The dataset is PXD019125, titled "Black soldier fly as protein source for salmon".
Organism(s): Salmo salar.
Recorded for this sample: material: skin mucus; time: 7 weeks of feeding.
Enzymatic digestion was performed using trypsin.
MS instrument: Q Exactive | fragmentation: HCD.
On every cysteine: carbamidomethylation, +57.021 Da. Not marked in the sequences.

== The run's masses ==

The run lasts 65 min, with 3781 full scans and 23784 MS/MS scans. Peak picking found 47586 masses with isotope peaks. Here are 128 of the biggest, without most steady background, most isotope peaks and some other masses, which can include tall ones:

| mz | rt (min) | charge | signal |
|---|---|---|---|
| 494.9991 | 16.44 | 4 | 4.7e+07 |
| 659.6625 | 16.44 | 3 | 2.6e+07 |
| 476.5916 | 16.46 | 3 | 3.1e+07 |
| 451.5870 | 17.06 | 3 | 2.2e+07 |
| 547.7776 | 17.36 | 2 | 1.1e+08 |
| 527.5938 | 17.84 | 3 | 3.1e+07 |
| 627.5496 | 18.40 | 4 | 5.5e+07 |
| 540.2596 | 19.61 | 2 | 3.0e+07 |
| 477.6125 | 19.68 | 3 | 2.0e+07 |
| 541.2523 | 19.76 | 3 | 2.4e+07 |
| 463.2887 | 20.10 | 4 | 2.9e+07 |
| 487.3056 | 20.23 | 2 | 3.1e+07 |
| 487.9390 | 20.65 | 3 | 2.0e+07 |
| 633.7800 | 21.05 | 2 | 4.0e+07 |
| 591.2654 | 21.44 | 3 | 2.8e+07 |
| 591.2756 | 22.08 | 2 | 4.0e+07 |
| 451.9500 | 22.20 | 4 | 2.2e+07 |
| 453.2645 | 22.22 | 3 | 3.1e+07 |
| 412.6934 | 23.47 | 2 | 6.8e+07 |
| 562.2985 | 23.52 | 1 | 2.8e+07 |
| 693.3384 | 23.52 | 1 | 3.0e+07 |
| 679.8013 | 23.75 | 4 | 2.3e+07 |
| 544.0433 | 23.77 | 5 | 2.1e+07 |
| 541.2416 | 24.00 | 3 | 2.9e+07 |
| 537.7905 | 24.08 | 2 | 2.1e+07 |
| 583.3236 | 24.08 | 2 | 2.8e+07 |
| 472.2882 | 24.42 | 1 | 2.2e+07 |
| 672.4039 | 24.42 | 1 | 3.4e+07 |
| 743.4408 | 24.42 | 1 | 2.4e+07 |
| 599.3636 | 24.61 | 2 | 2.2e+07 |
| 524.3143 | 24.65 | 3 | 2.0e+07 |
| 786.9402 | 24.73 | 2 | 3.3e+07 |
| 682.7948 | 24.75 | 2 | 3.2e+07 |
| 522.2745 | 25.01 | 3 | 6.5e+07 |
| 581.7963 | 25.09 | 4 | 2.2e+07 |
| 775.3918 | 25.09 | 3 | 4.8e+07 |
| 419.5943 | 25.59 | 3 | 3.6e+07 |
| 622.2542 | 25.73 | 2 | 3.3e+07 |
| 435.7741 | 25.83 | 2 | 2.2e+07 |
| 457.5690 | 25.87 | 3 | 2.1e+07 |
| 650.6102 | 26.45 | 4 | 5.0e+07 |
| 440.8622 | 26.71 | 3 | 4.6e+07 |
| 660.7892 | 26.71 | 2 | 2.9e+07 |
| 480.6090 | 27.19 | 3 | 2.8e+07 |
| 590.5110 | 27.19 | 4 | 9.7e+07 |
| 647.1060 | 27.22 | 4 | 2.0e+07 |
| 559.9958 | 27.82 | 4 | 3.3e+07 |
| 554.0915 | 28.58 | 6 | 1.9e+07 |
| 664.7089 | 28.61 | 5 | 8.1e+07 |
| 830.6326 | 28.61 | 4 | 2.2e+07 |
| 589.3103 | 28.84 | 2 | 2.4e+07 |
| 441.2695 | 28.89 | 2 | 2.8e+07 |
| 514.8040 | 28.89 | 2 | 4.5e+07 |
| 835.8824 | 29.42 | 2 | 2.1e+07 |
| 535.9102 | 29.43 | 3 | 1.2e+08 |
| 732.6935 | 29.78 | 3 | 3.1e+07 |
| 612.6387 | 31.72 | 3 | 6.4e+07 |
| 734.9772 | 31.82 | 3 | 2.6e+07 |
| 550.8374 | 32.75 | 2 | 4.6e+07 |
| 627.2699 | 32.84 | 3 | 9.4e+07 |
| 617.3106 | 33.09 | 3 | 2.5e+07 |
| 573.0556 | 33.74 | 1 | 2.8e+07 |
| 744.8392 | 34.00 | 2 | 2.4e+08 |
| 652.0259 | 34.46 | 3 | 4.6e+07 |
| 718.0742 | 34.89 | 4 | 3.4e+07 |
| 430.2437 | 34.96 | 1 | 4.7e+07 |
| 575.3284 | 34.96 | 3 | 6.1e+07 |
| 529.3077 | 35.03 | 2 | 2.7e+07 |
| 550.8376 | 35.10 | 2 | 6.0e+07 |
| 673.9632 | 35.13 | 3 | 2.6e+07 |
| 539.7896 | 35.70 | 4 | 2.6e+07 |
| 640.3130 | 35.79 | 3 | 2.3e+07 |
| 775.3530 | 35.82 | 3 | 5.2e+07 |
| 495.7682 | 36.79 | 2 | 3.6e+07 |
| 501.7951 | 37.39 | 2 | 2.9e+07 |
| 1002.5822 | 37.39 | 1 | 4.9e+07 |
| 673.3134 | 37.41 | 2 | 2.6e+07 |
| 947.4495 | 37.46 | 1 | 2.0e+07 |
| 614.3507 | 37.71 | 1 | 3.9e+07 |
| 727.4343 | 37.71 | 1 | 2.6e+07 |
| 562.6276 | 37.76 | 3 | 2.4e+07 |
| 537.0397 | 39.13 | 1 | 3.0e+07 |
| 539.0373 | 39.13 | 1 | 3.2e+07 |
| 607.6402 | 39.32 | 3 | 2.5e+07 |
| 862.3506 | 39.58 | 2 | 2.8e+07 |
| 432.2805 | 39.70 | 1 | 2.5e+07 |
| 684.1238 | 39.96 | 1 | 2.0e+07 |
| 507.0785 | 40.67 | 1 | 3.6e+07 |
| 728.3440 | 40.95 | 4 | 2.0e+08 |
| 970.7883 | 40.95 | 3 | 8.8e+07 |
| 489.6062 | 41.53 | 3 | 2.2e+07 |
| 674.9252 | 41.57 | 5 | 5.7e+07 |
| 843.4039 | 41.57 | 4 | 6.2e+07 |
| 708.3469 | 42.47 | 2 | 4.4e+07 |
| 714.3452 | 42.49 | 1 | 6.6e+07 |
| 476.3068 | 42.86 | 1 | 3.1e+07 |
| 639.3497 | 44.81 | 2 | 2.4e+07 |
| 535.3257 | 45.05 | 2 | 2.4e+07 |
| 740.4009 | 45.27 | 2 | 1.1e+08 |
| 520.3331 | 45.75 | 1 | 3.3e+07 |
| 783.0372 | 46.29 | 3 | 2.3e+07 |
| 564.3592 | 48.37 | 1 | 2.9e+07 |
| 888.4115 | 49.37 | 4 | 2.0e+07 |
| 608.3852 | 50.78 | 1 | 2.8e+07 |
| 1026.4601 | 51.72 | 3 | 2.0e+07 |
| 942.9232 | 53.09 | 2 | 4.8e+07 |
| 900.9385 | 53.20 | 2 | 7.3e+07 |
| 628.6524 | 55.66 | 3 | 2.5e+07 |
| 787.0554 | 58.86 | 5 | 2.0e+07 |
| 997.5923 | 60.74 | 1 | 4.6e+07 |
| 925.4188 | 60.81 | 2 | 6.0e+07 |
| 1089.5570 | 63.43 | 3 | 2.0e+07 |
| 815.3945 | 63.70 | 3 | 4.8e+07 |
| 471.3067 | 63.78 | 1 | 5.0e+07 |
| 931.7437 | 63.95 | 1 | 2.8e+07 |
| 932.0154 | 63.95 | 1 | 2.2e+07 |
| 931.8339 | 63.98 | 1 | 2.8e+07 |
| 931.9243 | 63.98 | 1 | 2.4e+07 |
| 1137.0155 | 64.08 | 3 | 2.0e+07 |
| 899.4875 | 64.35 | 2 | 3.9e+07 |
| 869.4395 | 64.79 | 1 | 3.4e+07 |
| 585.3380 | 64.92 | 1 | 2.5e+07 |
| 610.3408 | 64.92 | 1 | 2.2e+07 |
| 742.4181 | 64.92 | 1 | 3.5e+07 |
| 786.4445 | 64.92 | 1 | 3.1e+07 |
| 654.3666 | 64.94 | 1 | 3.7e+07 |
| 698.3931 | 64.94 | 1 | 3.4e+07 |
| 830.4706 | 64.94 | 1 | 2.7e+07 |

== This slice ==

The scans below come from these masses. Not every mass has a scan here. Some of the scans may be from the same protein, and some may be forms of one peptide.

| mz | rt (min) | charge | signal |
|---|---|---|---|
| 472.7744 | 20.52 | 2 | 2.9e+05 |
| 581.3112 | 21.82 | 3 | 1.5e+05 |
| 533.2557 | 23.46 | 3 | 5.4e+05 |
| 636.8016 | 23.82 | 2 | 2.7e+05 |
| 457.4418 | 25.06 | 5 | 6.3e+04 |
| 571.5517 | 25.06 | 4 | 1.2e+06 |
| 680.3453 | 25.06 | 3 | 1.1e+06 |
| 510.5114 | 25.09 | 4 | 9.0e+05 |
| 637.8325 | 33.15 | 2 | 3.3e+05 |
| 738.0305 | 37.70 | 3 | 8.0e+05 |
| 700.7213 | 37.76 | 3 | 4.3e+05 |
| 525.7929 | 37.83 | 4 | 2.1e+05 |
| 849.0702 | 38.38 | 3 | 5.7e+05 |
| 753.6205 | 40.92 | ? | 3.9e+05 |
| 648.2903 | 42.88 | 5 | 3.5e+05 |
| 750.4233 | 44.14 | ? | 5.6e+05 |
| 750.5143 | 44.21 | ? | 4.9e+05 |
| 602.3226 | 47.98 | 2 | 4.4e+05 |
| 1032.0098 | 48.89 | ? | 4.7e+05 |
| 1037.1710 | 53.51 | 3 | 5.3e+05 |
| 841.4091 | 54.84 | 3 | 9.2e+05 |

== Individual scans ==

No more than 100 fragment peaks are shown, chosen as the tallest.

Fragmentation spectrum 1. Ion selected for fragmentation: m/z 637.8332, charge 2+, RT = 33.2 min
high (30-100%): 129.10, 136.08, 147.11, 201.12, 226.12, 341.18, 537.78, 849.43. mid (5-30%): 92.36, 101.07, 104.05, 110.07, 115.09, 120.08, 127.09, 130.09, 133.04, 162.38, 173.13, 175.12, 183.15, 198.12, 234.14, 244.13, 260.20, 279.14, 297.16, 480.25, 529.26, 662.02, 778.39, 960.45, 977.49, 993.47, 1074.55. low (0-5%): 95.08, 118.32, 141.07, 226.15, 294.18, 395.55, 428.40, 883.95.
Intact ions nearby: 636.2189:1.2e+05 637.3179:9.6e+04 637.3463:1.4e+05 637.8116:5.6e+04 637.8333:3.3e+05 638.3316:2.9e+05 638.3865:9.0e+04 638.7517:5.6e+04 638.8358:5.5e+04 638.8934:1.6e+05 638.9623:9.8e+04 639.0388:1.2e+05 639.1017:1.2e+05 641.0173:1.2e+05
Peak annotations:
129.10  y1-18
537.78  y9^2
147.11  y1
849.43  y7
201.12  b2
130.09  y1-17
173.13  a2
297.16  PQA internal
101.07  imm(Q)
778.39  y6
977.49  y8
960.45  y8-17
1074.55  y9
260.20  y2
529.26  y9-17^2
480.25  b5-17
133.04  imm(C(cam))
104.05  imm(M)
Proposed sequence: LSPQAMNCIIK
Conf.: firm, 99%
Source protein: Sorcin (SORCN, B9EL62)

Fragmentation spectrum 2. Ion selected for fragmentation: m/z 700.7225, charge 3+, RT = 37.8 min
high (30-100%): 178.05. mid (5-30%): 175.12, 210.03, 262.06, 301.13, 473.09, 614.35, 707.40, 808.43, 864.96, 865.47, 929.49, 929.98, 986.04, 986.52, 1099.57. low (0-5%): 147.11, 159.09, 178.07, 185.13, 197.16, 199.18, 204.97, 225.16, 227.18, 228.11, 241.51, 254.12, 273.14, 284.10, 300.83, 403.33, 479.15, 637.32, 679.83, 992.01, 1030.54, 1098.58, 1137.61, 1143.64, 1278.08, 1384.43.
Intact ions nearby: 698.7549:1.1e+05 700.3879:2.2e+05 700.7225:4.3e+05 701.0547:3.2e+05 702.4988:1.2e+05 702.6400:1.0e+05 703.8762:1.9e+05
Peak annotations:
929.98  y17^2 13C
707.40  y13^2
929.49  y17^2
808.43  y15^2
986.04  y18^2
864.96  y16^2
175.12  y1
1143.64  y11
225.16  b2-17
Proposed sequence: KLELSDNRISGGLEVLAER via the M+1 peak
Conf.: good, 90%
Source protein: Acidic leucine-rich nuclear phosphoprotein 32 family member (an32a, A0A1S3QKC6)

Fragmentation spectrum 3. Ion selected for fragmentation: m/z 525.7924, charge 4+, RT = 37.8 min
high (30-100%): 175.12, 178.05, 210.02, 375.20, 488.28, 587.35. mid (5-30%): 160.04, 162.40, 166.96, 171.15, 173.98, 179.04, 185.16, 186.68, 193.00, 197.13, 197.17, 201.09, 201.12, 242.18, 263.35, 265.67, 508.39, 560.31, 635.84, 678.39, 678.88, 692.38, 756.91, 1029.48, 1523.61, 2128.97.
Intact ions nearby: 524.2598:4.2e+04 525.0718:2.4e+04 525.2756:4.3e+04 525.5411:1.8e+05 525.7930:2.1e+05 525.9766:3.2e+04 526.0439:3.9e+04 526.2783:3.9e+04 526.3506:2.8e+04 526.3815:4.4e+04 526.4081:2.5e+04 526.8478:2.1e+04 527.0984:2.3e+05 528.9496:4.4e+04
Peak annotations:
375.20  y3
488.28  y4
175.12  y1
587.35  y5
635.84  b12^2
756.91  b14^2
692.38  b13^2
201.09  AE internal
201.12  LS internal
242.18  b2
Proposed sequence: KLELSDNRISGGLEVLAER via the M+1 peak
Conf.: good, 90%
Source protein: Acidic leucine-rich nuclear phosphoprotein 32 family member (an32a, A0A1S3QKC6)

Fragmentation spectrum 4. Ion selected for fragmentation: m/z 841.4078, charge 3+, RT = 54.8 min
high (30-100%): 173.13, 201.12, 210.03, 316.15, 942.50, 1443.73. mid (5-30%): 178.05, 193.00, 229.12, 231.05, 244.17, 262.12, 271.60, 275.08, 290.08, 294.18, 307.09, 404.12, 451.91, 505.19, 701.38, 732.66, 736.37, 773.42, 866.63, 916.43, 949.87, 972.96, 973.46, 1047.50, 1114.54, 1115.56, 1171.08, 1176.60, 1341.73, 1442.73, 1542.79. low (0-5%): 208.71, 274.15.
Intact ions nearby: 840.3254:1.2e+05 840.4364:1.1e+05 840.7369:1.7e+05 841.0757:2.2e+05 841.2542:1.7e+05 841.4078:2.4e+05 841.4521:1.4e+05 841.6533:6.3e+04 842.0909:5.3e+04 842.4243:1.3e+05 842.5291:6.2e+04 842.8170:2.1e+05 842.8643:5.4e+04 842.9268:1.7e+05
Peak annotations:
173.13  a2
316.15  b3
201.12  b2
942.50  y7
1443.73  y12 13C
1114.54  y9
229.12  LD internal
1442.73  y12
294.18  y2
973.46  y16^2 13C
290.08  CE internal
404.12  NCE internal
972.96  y16^2
275.08  NC internal
262.12  FN internal
Proposed sequence: SLDLFNCEVTNLGDYRESIFK via the M+2 peak
Conf.: tentative, 60%
Runners-up: SLDLFNCEVTN(deam)LGDYRESIFK via the M+1 peak, speculative, 30%
Deamidation and a 13C precursor both add about 1 Da.
Source protein: Acidic leucine-rich nuclear phosphoprotein 32 family member (an32a, A0A1S3QKC6)

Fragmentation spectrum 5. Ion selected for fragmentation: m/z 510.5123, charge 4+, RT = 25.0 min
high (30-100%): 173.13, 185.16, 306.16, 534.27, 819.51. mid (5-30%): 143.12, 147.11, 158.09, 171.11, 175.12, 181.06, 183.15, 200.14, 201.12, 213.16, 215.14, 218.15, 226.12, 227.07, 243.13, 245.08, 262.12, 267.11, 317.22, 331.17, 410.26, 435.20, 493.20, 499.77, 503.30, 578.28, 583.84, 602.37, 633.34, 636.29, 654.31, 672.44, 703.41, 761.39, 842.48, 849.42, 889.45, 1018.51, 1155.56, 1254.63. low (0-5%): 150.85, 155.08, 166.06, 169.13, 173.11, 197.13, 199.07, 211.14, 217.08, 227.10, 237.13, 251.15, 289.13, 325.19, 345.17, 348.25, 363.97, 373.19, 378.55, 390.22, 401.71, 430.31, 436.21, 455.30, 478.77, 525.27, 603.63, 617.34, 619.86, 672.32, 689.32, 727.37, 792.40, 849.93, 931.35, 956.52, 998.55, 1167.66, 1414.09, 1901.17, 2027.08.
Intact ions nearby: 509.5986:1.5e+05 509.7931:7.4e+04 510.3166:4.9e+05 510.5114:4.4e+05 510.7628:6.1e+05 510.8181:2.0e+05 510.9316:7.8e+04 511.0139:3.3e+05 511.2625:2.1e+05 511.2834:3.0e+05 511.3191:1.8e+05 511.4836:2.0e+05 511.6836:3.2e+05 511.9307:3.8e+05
Peak annotations:
306.16  y2
534.27  y4
185.16  a2
633.34  y5
435.20  y3
1155.56  y9
175.12  y1
1018.51  y8
761.39  y6
889.45  y7
1254.63  y10
849.42  y14^2
578.28  y9^2
213.16  b2
158.09  y1-17
289.13  y2-17
Proposed sequence: VLEDEAKVHEQQVVEMR
Conf.: firm, 99%
Source protein: Myosin-9 (LOC100380669, A0A1S3S3W2)

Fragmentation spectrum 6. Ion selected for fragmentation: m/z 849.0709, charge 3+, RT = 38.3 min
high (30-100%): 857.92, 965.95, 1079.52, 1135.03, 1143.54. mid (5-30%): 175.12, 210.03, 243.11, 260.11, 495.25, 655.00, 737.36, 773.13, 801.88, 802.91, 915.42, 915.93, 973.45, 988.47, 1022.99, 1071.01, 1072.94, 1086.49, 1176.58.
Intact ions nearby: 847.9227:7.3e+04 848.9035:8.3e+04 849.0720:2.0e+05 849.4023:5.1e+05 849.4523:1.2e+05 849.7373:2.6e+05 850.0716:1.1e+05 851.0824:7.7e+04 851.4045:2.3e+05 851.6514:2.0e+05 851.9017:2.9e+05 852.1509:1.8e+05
Peak annotations:
965.95  y16^2
857.92  y14^2
1135.03  y19-17^2
1143.54  y19^2
1079.52  y18^2
260.11  b2
915.93  y15^2 13C
988.47  y8
175.12  y1
915.42  y15^2
1071.01  y18-17^2
1086.49  y9-17
243.11  QN internal
Proposed sequence: MQQNITDLEQQLDEEEAARQR
Conf.: good, 90%
Source protein: Myosin-9 (LOC100380669, A0A1S3S3W2)

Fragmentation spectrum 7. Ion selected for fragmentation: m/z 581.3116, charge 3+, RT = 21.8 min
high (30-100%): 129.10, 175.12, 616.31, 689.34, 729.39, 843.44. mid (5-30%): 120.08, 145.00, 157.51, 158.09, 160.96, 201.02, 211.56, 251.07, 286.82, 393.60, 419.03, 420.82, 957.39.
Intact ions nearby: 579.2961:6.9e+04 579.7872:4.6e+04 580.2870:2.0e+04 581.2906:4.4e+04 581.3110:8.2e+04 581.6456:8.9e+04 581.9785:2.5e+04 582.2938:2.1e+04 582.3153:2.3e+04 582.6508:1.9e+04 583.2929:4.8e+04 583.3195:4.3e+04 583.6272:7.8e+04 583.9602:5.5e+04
Peak annotations:
616.31  y5
689.34  b7
843.44  y7
729.39  y6
175.12  y1
158.09  y1-17
Proposed sequence: KEISGSSPINLGQQQR
Conf.: good, 90%
Source protein: Sex hormone-binding globulin (shbg, A0A1S3N6W1)

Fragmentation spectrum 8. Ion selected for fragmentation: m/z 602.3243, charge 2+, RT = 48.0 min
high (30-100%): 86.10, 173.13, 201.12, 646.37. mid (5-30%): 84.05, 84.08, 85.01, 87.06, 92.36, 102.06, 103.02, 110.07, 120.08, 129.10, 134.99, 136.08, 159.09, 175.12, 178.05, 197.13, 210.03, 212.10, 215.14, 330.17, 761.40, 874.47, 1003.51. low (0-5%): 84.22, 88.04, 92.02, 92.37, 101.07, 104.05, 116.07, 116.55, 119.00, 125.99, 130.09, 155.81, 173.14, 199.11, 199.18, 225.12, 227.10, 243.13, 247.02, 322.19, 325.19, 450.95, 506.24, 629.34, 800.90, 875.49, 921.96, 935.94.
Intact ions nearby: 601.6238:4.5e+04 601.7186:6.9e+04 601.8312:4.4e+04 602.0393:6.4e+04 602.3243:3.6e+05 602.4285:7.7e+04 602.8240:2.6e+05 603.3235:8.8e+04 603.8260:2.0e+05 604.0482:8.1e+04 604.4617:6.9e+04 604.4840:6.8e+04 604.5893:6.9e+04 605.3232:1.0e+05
Peak annotations:
173.13  a2
646.37  y5
86.10  imm(L/I)
201.12  b2
120.08  imm(F)
1003.51  y8
175.12  y1
874.47  y7
330.17  b3
102.06  imm(E)
215.14  LE-28 internal
761.40  y6
212.10  PN internal
87.06  imm(N)
84.05  imm(E-18)
322.19  y2
325.19  PNL internal
225.12  LE-18 internal
629.34  y5-17
243.13  LE internal
88.04  imm(D)
Proposed sequence: SLELDPNLFR
Conf.: firm, 98%
Source protein: Myosin-9 (LOC100380669, A0A1S3S3W2)

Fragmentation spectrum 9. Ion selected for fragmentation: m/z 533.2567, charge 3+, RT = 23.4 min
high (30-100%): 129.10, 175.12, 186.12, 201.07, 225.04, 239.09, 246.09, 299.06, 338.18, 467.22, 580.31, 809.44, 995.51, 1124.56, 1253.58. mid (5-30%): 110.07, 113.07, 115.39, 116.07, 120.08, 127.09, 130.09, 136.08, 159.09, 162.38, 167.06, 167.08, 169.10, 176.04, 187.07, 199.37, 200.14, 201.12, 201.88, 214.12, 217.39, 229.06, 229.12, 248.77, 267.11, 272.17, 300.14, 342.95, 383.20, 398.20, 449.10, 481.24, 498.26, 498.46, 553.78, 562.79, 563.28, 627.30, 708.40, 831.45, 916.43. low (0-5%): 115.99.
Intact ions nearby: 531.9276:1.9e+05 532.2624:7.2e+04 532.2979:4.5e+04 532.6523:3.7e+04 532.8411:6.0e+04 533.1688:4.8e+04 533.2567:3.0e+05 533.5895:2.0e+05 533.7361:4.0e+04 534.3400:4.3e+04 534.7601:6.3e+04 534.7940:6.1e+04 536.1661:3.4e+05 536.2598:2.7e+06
Peak annotations:
338.18  y2
580.31  y4
809.44  y6
246.09  b2
186.12  NV-28 internal
995.51  y8
175.12  y1
1124.56  y9
467.22  y3
1253.58  y10
136.08  imm(Y)
498.26  y8^2
187.07  EG internal
708.40  y5
553.78  y9-18^2
627.30  y10^2
229.06  b2-17
201.12  VE-28 internal
229.12  VE internal
563.28  y4-17
562.79  y9^2
214.12  NV internal
Proposed sequence: MNVEEGETKIEYR
Conf.: firm, 99%
Source protein: rRNA 2'-O-methyltransferase fibrillarin (FBRL, B5X300)

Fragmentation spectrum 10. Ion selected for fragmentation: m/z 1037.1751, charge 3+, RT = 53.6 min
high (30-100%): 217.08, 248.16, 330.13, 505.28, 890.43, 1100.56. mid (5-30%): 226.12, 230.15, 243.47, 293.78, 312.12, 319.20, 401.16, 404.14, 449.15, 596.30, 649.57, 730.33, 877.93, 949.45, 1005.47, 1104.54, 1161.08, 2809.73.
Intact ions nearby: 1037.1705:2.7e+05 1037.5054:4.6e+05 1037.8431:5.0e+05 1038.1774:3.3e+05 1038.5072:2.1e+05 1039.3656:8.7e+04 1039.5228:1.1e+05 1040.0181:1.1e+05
Peak annotations:
505.28  y4
890.43  y8
248.16  y2
330.13  b3
1100.56  y10
217.08  TD internal
312.12  b3-18
319.20  y3
1005.47  b17^2
596.30  PLAQAD internal
401.16  b4
230.15  y2-18
Proposed sequence: (ac)-ATDADKFLYVDRNMVNNPLAQADWATK
Conf.: good, 90%
Source protein: Myosin-9 (LOC100380669, A0A1S3S3W2)

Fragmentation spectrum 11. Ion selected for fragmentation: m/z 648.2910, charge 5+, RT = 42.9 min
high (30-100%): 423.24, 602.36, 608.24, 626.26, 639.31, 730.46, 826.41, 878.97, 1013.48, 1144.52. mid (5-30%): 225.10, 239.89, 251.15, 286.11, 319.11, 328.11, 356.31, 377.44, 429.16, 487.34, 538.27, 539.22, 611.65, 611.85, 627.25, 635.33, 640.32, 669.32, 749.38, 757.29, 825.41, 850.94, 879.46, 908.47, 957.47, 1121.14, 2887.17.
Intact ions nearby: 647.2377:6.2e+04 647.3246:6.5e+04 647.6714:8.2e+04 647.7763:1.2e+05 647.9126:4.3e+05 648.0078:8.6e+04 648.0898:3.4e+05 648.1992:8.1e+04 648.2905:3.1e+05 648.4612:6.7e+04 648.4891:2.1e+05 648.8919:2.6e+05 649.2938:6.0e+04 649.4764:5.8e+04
Peak annotations:
608.24  b6-18
626.26  b6
1144.52  y10
1013.48  y9
423.24  y3
826.41  y7 13C
639.31  y5
538.27  y4
825.41  y7
539.22  b5
225.10  b2
251.15  HL internal
757.29  b7
429.16  PDDT internal
Proposed sequence: HSDQASMPDDTAAQKVCHLMGMSVTDFTR via the M+1 peak
Conf.: good, 90%
Source protein: Myosin-9 (LOC100380669, A0A1S3S3W2)

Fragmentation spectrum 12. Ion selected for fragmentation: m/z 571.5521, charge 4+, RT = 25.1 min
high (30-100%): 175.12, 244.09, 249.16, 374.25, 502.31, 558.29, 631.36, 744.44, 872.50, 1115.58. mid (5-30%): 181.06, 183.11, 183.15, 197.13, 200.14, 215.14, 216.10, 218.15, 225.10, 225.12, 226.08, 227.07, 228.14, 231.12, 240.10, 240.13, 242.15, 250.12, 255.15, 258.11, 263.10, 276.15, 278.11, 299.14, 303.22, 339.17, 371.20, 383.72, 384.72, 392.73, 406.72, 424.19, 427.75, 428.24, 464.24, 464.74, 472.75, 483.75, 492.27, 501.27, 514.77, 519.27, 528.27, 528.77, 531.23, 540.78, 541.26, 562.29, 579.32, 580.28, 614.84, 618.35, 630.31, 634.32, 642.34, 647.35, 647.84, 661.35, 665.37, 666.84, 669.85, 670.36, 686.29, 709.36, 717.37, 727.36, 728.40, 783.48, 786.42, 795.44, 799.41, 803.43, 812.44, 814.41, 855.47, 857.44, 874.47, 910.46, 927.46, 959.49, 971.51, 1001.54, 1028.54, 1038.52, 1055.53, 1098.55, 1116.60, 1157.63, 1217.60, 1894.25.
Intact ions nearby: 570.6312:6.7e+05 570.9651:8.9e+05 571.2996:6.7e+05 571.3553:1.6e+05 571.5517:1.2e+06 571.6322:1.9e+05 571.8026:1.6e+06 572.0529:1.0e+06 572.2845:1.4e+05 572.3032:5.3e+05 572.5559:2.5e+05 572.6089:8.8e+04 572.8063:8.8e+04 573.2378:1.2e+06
Peak annotations:
631.36  y5
744.44  y6
175.12  y1
502.31  y4
244.09  DQ internal
872.50  y7
558.29  y9^2
374.25  y3
1115.58  y9
216.10  SQ internal
665.37  b6
1001.54  y8
855.47  y7-17
1055.53  b9
492.27  y8-18^2
225.10  HS internal
464.24  b8^2
303.22  y2
614.84  y10^2
240.10  EQ-18 internal
501.27  y8^2
427.75  y7-18^2
242.15  QL internal
927.46  b8
528.27  b9^2
424.19  HSQA internal
228.14  LN internal
519.27  b9-18^2
812.44  b7
670.36  y11-17^2
406.72  b7^2
647.35  b6-18
727.36  y12-18^2
200.14  AK internal
669.85  y11-18^2
1098.55  y9-17
258.11  EQ internal
263.10  FD internal
1038.52  b9-17
910.46  b8-17
428.24  y7-17^2
Proposed sequence: LKHSQAFDQLNEQLEQAKR
Conf.: firm, 99%
Source protein: Myosin-9 (LOC100380669, A0A1S3S3W2)

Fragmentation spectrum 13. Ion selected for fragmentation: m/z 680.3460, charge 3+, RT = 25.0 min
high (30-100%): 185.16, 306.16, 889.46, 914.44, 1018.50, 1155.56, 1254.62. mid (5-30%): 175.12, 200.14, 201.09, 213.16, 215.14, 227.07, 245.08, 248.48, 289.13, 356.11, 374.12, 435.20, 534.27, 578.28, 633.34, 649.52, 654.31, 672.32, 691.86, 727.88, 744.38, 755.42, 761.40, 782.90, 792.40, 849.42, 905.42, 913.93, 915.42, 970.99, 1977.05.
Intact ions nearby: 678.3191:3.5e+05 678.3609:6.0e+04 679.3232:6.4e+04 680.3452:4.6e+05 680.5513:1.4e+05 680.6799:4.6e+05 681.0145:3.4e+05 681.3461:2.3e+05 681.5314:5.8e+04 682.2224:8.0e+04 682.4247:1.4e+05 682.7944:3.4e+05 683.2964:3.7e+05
Same neutral mass as scan 5, at another charge and at about the same time. The peaks in common include scan 5's y5, y6, y7, y8, y9, y9^2, y10 and y14^2.
Peak annotations:
185.16  a2
1155.56  y9
306.16  y2
1018.50  y8
914.44  y15^2 13C
1254.62  y10
889.46  y7
849.42  y14^2
175.12  y1
913.93  y15^2
213.16  b2
245.08  ED internal
200.14  AK internal
633.34  y5
744.38  y6-17
761.40  y6
435.20  y3
534.27  y4
227.07  ED-18 internal
374.12  EDE internal
782.90  y13-18^2
578.28  y9^2
691.86  y11^2
905.42  y15-17^2
356.11  EDE-18 internal
201.09  EA internal
289.13  y2-17
Proposed sequence: VLEDEAKVHEQQVVEMR
Conf.: firm, 99%
Source protein: Myosin-9 (LOC100380669, A0A1S3S3W2)

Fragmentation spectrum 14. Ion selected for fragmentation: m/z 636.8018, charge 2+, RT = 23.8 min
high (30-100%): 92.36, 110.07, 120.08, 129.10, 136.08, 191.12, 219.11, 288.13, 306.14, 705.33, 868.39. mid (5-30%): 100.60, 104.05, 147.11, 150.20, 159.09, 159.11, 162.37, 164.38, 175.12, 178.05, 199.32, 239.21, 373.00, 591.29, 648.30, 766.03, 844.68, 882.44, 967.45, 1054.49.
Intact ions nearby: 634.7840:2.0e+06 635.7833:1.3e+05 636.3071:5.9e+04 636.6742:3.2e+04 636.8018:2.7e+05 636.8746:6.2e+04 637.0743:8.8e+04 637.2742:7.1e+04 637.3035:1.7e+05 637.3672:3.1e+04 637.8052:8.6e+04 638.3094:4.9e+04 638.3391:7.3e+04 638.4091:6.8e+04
Peak annotations:
868.39  y10
705.33  y9
288.13  b3-18
136.08  imm(Y)
120.08  imm(F)
306.14  b3
191.12  a2
219.11  b2
648.30  y8
1054.49  y12
175.12  y1
967.45  y11
591.29  y7
Proposed sequence: AFSVYGGGSGGGTR
Conf.: firm, 99%
Source protein: Keratin, type I cytoskeletal 13 (LOC106587813, A0A1S3PW66) (or a close relative)

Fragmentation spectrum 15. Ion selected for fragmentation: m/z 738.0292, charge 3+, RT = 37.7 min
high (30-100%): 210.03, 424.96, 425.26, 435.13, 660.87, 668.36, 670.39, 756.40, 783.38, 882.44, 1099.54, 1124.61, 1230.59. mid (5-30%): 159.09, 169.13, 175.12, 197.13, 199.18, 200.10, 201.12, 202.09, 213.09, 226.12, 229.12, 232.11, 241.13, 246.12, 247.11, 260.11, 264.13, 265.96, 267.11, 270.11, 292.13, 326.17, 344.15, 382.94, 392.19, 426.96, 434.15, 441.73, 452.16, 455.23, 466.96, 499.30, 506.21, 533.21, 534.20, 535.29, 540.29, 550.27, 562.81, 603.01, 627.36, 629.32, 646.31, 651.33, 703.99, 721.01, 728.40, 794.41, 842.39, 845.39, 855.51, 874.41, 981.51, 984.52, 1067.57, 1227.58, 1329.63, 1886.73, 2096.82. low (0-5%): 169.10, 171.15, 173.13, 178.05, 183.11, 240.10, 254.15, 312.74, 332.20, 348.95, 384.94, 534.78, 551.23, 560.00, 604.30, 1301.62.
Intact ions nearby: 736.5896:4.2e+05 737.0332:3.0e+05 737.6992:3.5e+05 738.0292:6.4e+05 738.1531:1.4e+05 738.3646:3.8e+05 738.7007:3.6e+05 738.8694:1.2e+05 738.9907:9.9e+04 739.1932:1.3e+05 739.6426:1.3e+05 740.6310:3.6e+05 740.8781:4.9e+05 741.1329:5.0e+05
Peak annotations:
1099.54  b9
882.44  y7
783.38  y6
425.26  y3
756.40  b6
668.36  y5
1230.59  b10
981.51  y8
627.36  b5
984.52  b8
651.33  y5-17
175.12  y1
392.19  y6^2
441.73  y7^2
1227.58  y10
550.27  b9^2
201.12  LD-28 internal
499.30  b4
241.13  b2-17
344.15  LDD internal
1329.63  b11
326.17  y5-17^2
540.29  y4
229.12  LD internal
Proposed sequence: TRLQQELDDMVVDQDHLR via the M+1 peak
Conf.: firm, 99%
Source protein: Myosin-9 (LOC100380669, A0A1S3S3W2)

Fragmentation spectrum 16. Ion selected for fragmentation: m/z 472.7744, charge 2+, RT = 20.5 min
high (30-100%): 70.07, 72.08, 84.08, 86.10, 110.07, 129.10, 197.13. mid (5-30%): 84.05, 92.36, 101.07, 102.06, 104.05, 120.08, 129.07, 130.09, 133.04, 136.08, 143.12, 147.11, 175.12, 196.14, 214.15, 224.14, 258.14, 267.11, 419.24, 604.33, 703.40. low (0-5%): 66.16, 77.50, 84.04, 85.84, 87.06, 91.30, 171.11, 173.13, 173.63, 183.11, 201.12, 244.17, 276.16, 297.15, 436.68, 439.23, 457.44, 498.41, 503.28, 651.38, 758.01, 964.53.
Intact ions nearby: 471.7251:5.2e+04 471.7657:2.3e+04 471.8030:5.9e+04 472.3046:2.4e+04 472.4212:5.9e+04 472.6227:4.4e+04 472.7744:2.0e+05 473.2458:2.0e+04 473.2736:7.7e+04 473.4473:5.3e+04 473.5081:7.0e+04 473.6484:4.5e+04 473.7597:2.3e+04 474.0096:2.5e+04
Peak annotations:
72.08  imm(V)
129.10  y1-18
84.08  imm(K-17)
86.10  imm(L/I)
84.05  imm(E-18)
147.11  y1
214.15  a2
130.09  y1-17
604.33  y5
102.06  imm(E)
258.14  y2-18
703.40  y6
101.07  a1
224.14  b2-18
651.38  b6-18
87.06  imm(N)
503.28  y4
276.16  y2
Proposed sequence: QIVTNLEK
Conf.: firm, 99%
Source protein: Myosin-9 (LOC100380669, A0A1S3S3W2)

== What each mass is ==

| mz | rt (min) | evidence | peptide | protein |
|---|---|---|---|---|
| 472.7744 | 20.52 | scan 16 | QIVTNLEK | Myosin-9 (A0A1S3S3W2) |
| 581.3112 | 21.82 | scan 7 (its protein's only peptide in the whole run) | KEISGSSPINLGQQQR | shbg (rests on one peptide) |
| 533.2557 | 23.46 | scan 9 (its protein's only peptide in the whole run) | MNVEEGETKIEYR | FBRL (rests on one peptide) |
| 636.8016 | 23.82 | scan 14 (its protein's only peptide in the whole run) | AFSVYGGGSGGGTR | Keratin, type I cytoskeletal 13 (A0A1S3PW66) (or a close relative) (rests on one peptide) |
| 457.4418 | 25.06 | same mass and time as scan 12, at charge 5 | LKHSQAFDQLNEQLEQAKR | Myosin-9 (A0A1S3S3W2) |
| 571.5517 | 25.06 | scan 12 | LKHSQAFDQLNEQLEQAKR | Myosin-9 (A0A1S3S3W2) |
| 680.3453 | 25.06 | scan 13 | VLEDEAKVHEQQVVEMR | Myosin-9 (A0A1S3S3W2) |
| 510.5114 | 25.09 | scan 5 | VLEDEAKVHEQQVVEMR | Myosin-9 (A0A1S3S3W2) |
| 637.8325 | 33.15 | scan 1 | LSPQAMNCIIK | SORCN |
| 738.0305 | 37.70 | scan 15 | TRLQQELDDMVVDQDHLR via the M+1 peak | Myosin-9 (A0A1S3S3W2) |
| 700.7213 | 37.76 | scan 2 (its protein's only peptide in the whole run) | KLELSDNRISGGLEVLAER via the M+1 peak | an32a (rests on one peptide) |
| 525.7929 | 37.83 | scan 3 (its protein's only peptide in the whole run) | KLELSDNRISGGLEVLAER via the M+1 peak | an32a (rests on one peptide) |
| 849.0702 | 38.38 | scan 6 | MQQNITDLEQQLDEEEAARQR | Myosin-9 (A0A1S3S3W2) |
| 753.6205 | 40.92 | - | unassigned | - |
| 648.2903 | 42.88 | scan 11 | HSDQASMPDDTAAQKVCHLMGMSVTDFTR via the M+1 peak | Myosin-9 (A0A1S3S3W2) |
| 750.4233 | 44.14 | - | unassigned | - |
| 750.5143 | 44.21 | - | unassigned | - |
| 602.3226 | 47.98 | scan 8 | SLELDPNLFR | Myosin-9 (A0A1S3S3W2) |
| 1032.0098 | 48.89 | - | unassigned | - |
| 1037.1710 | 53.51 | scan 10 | (ac)-ATDADKFLYVDRNMVNNPLAQADWATK | Myosin-9 (A0A1S3S3W2) |
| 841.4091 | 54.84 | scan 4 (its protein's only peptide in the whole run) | SLDLFNCEVTNLGDYRESIFK via the M+2 peak (uncertain) | an32a (rests on one peptide) |

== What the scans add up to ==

- Scans 2, 3 and 4: 2 peptides of Acidic leucine-rich nuclear phosphoprotein 32 family member (an32a, A0A1S3QKC6). These scans cover residues 68-86 and 117-137 of its 260 residues.
- Scans 5, 6, 8, 10, 11, 12, 13, 15 and 16: 8 peptides of Myosin-9 (LOC100380669, A0A1S3S3W2). These scans cover residues 2-28, 365-393, 750-759, 945-965, 1179-1214 and 1420-1445 of its 1961 residues.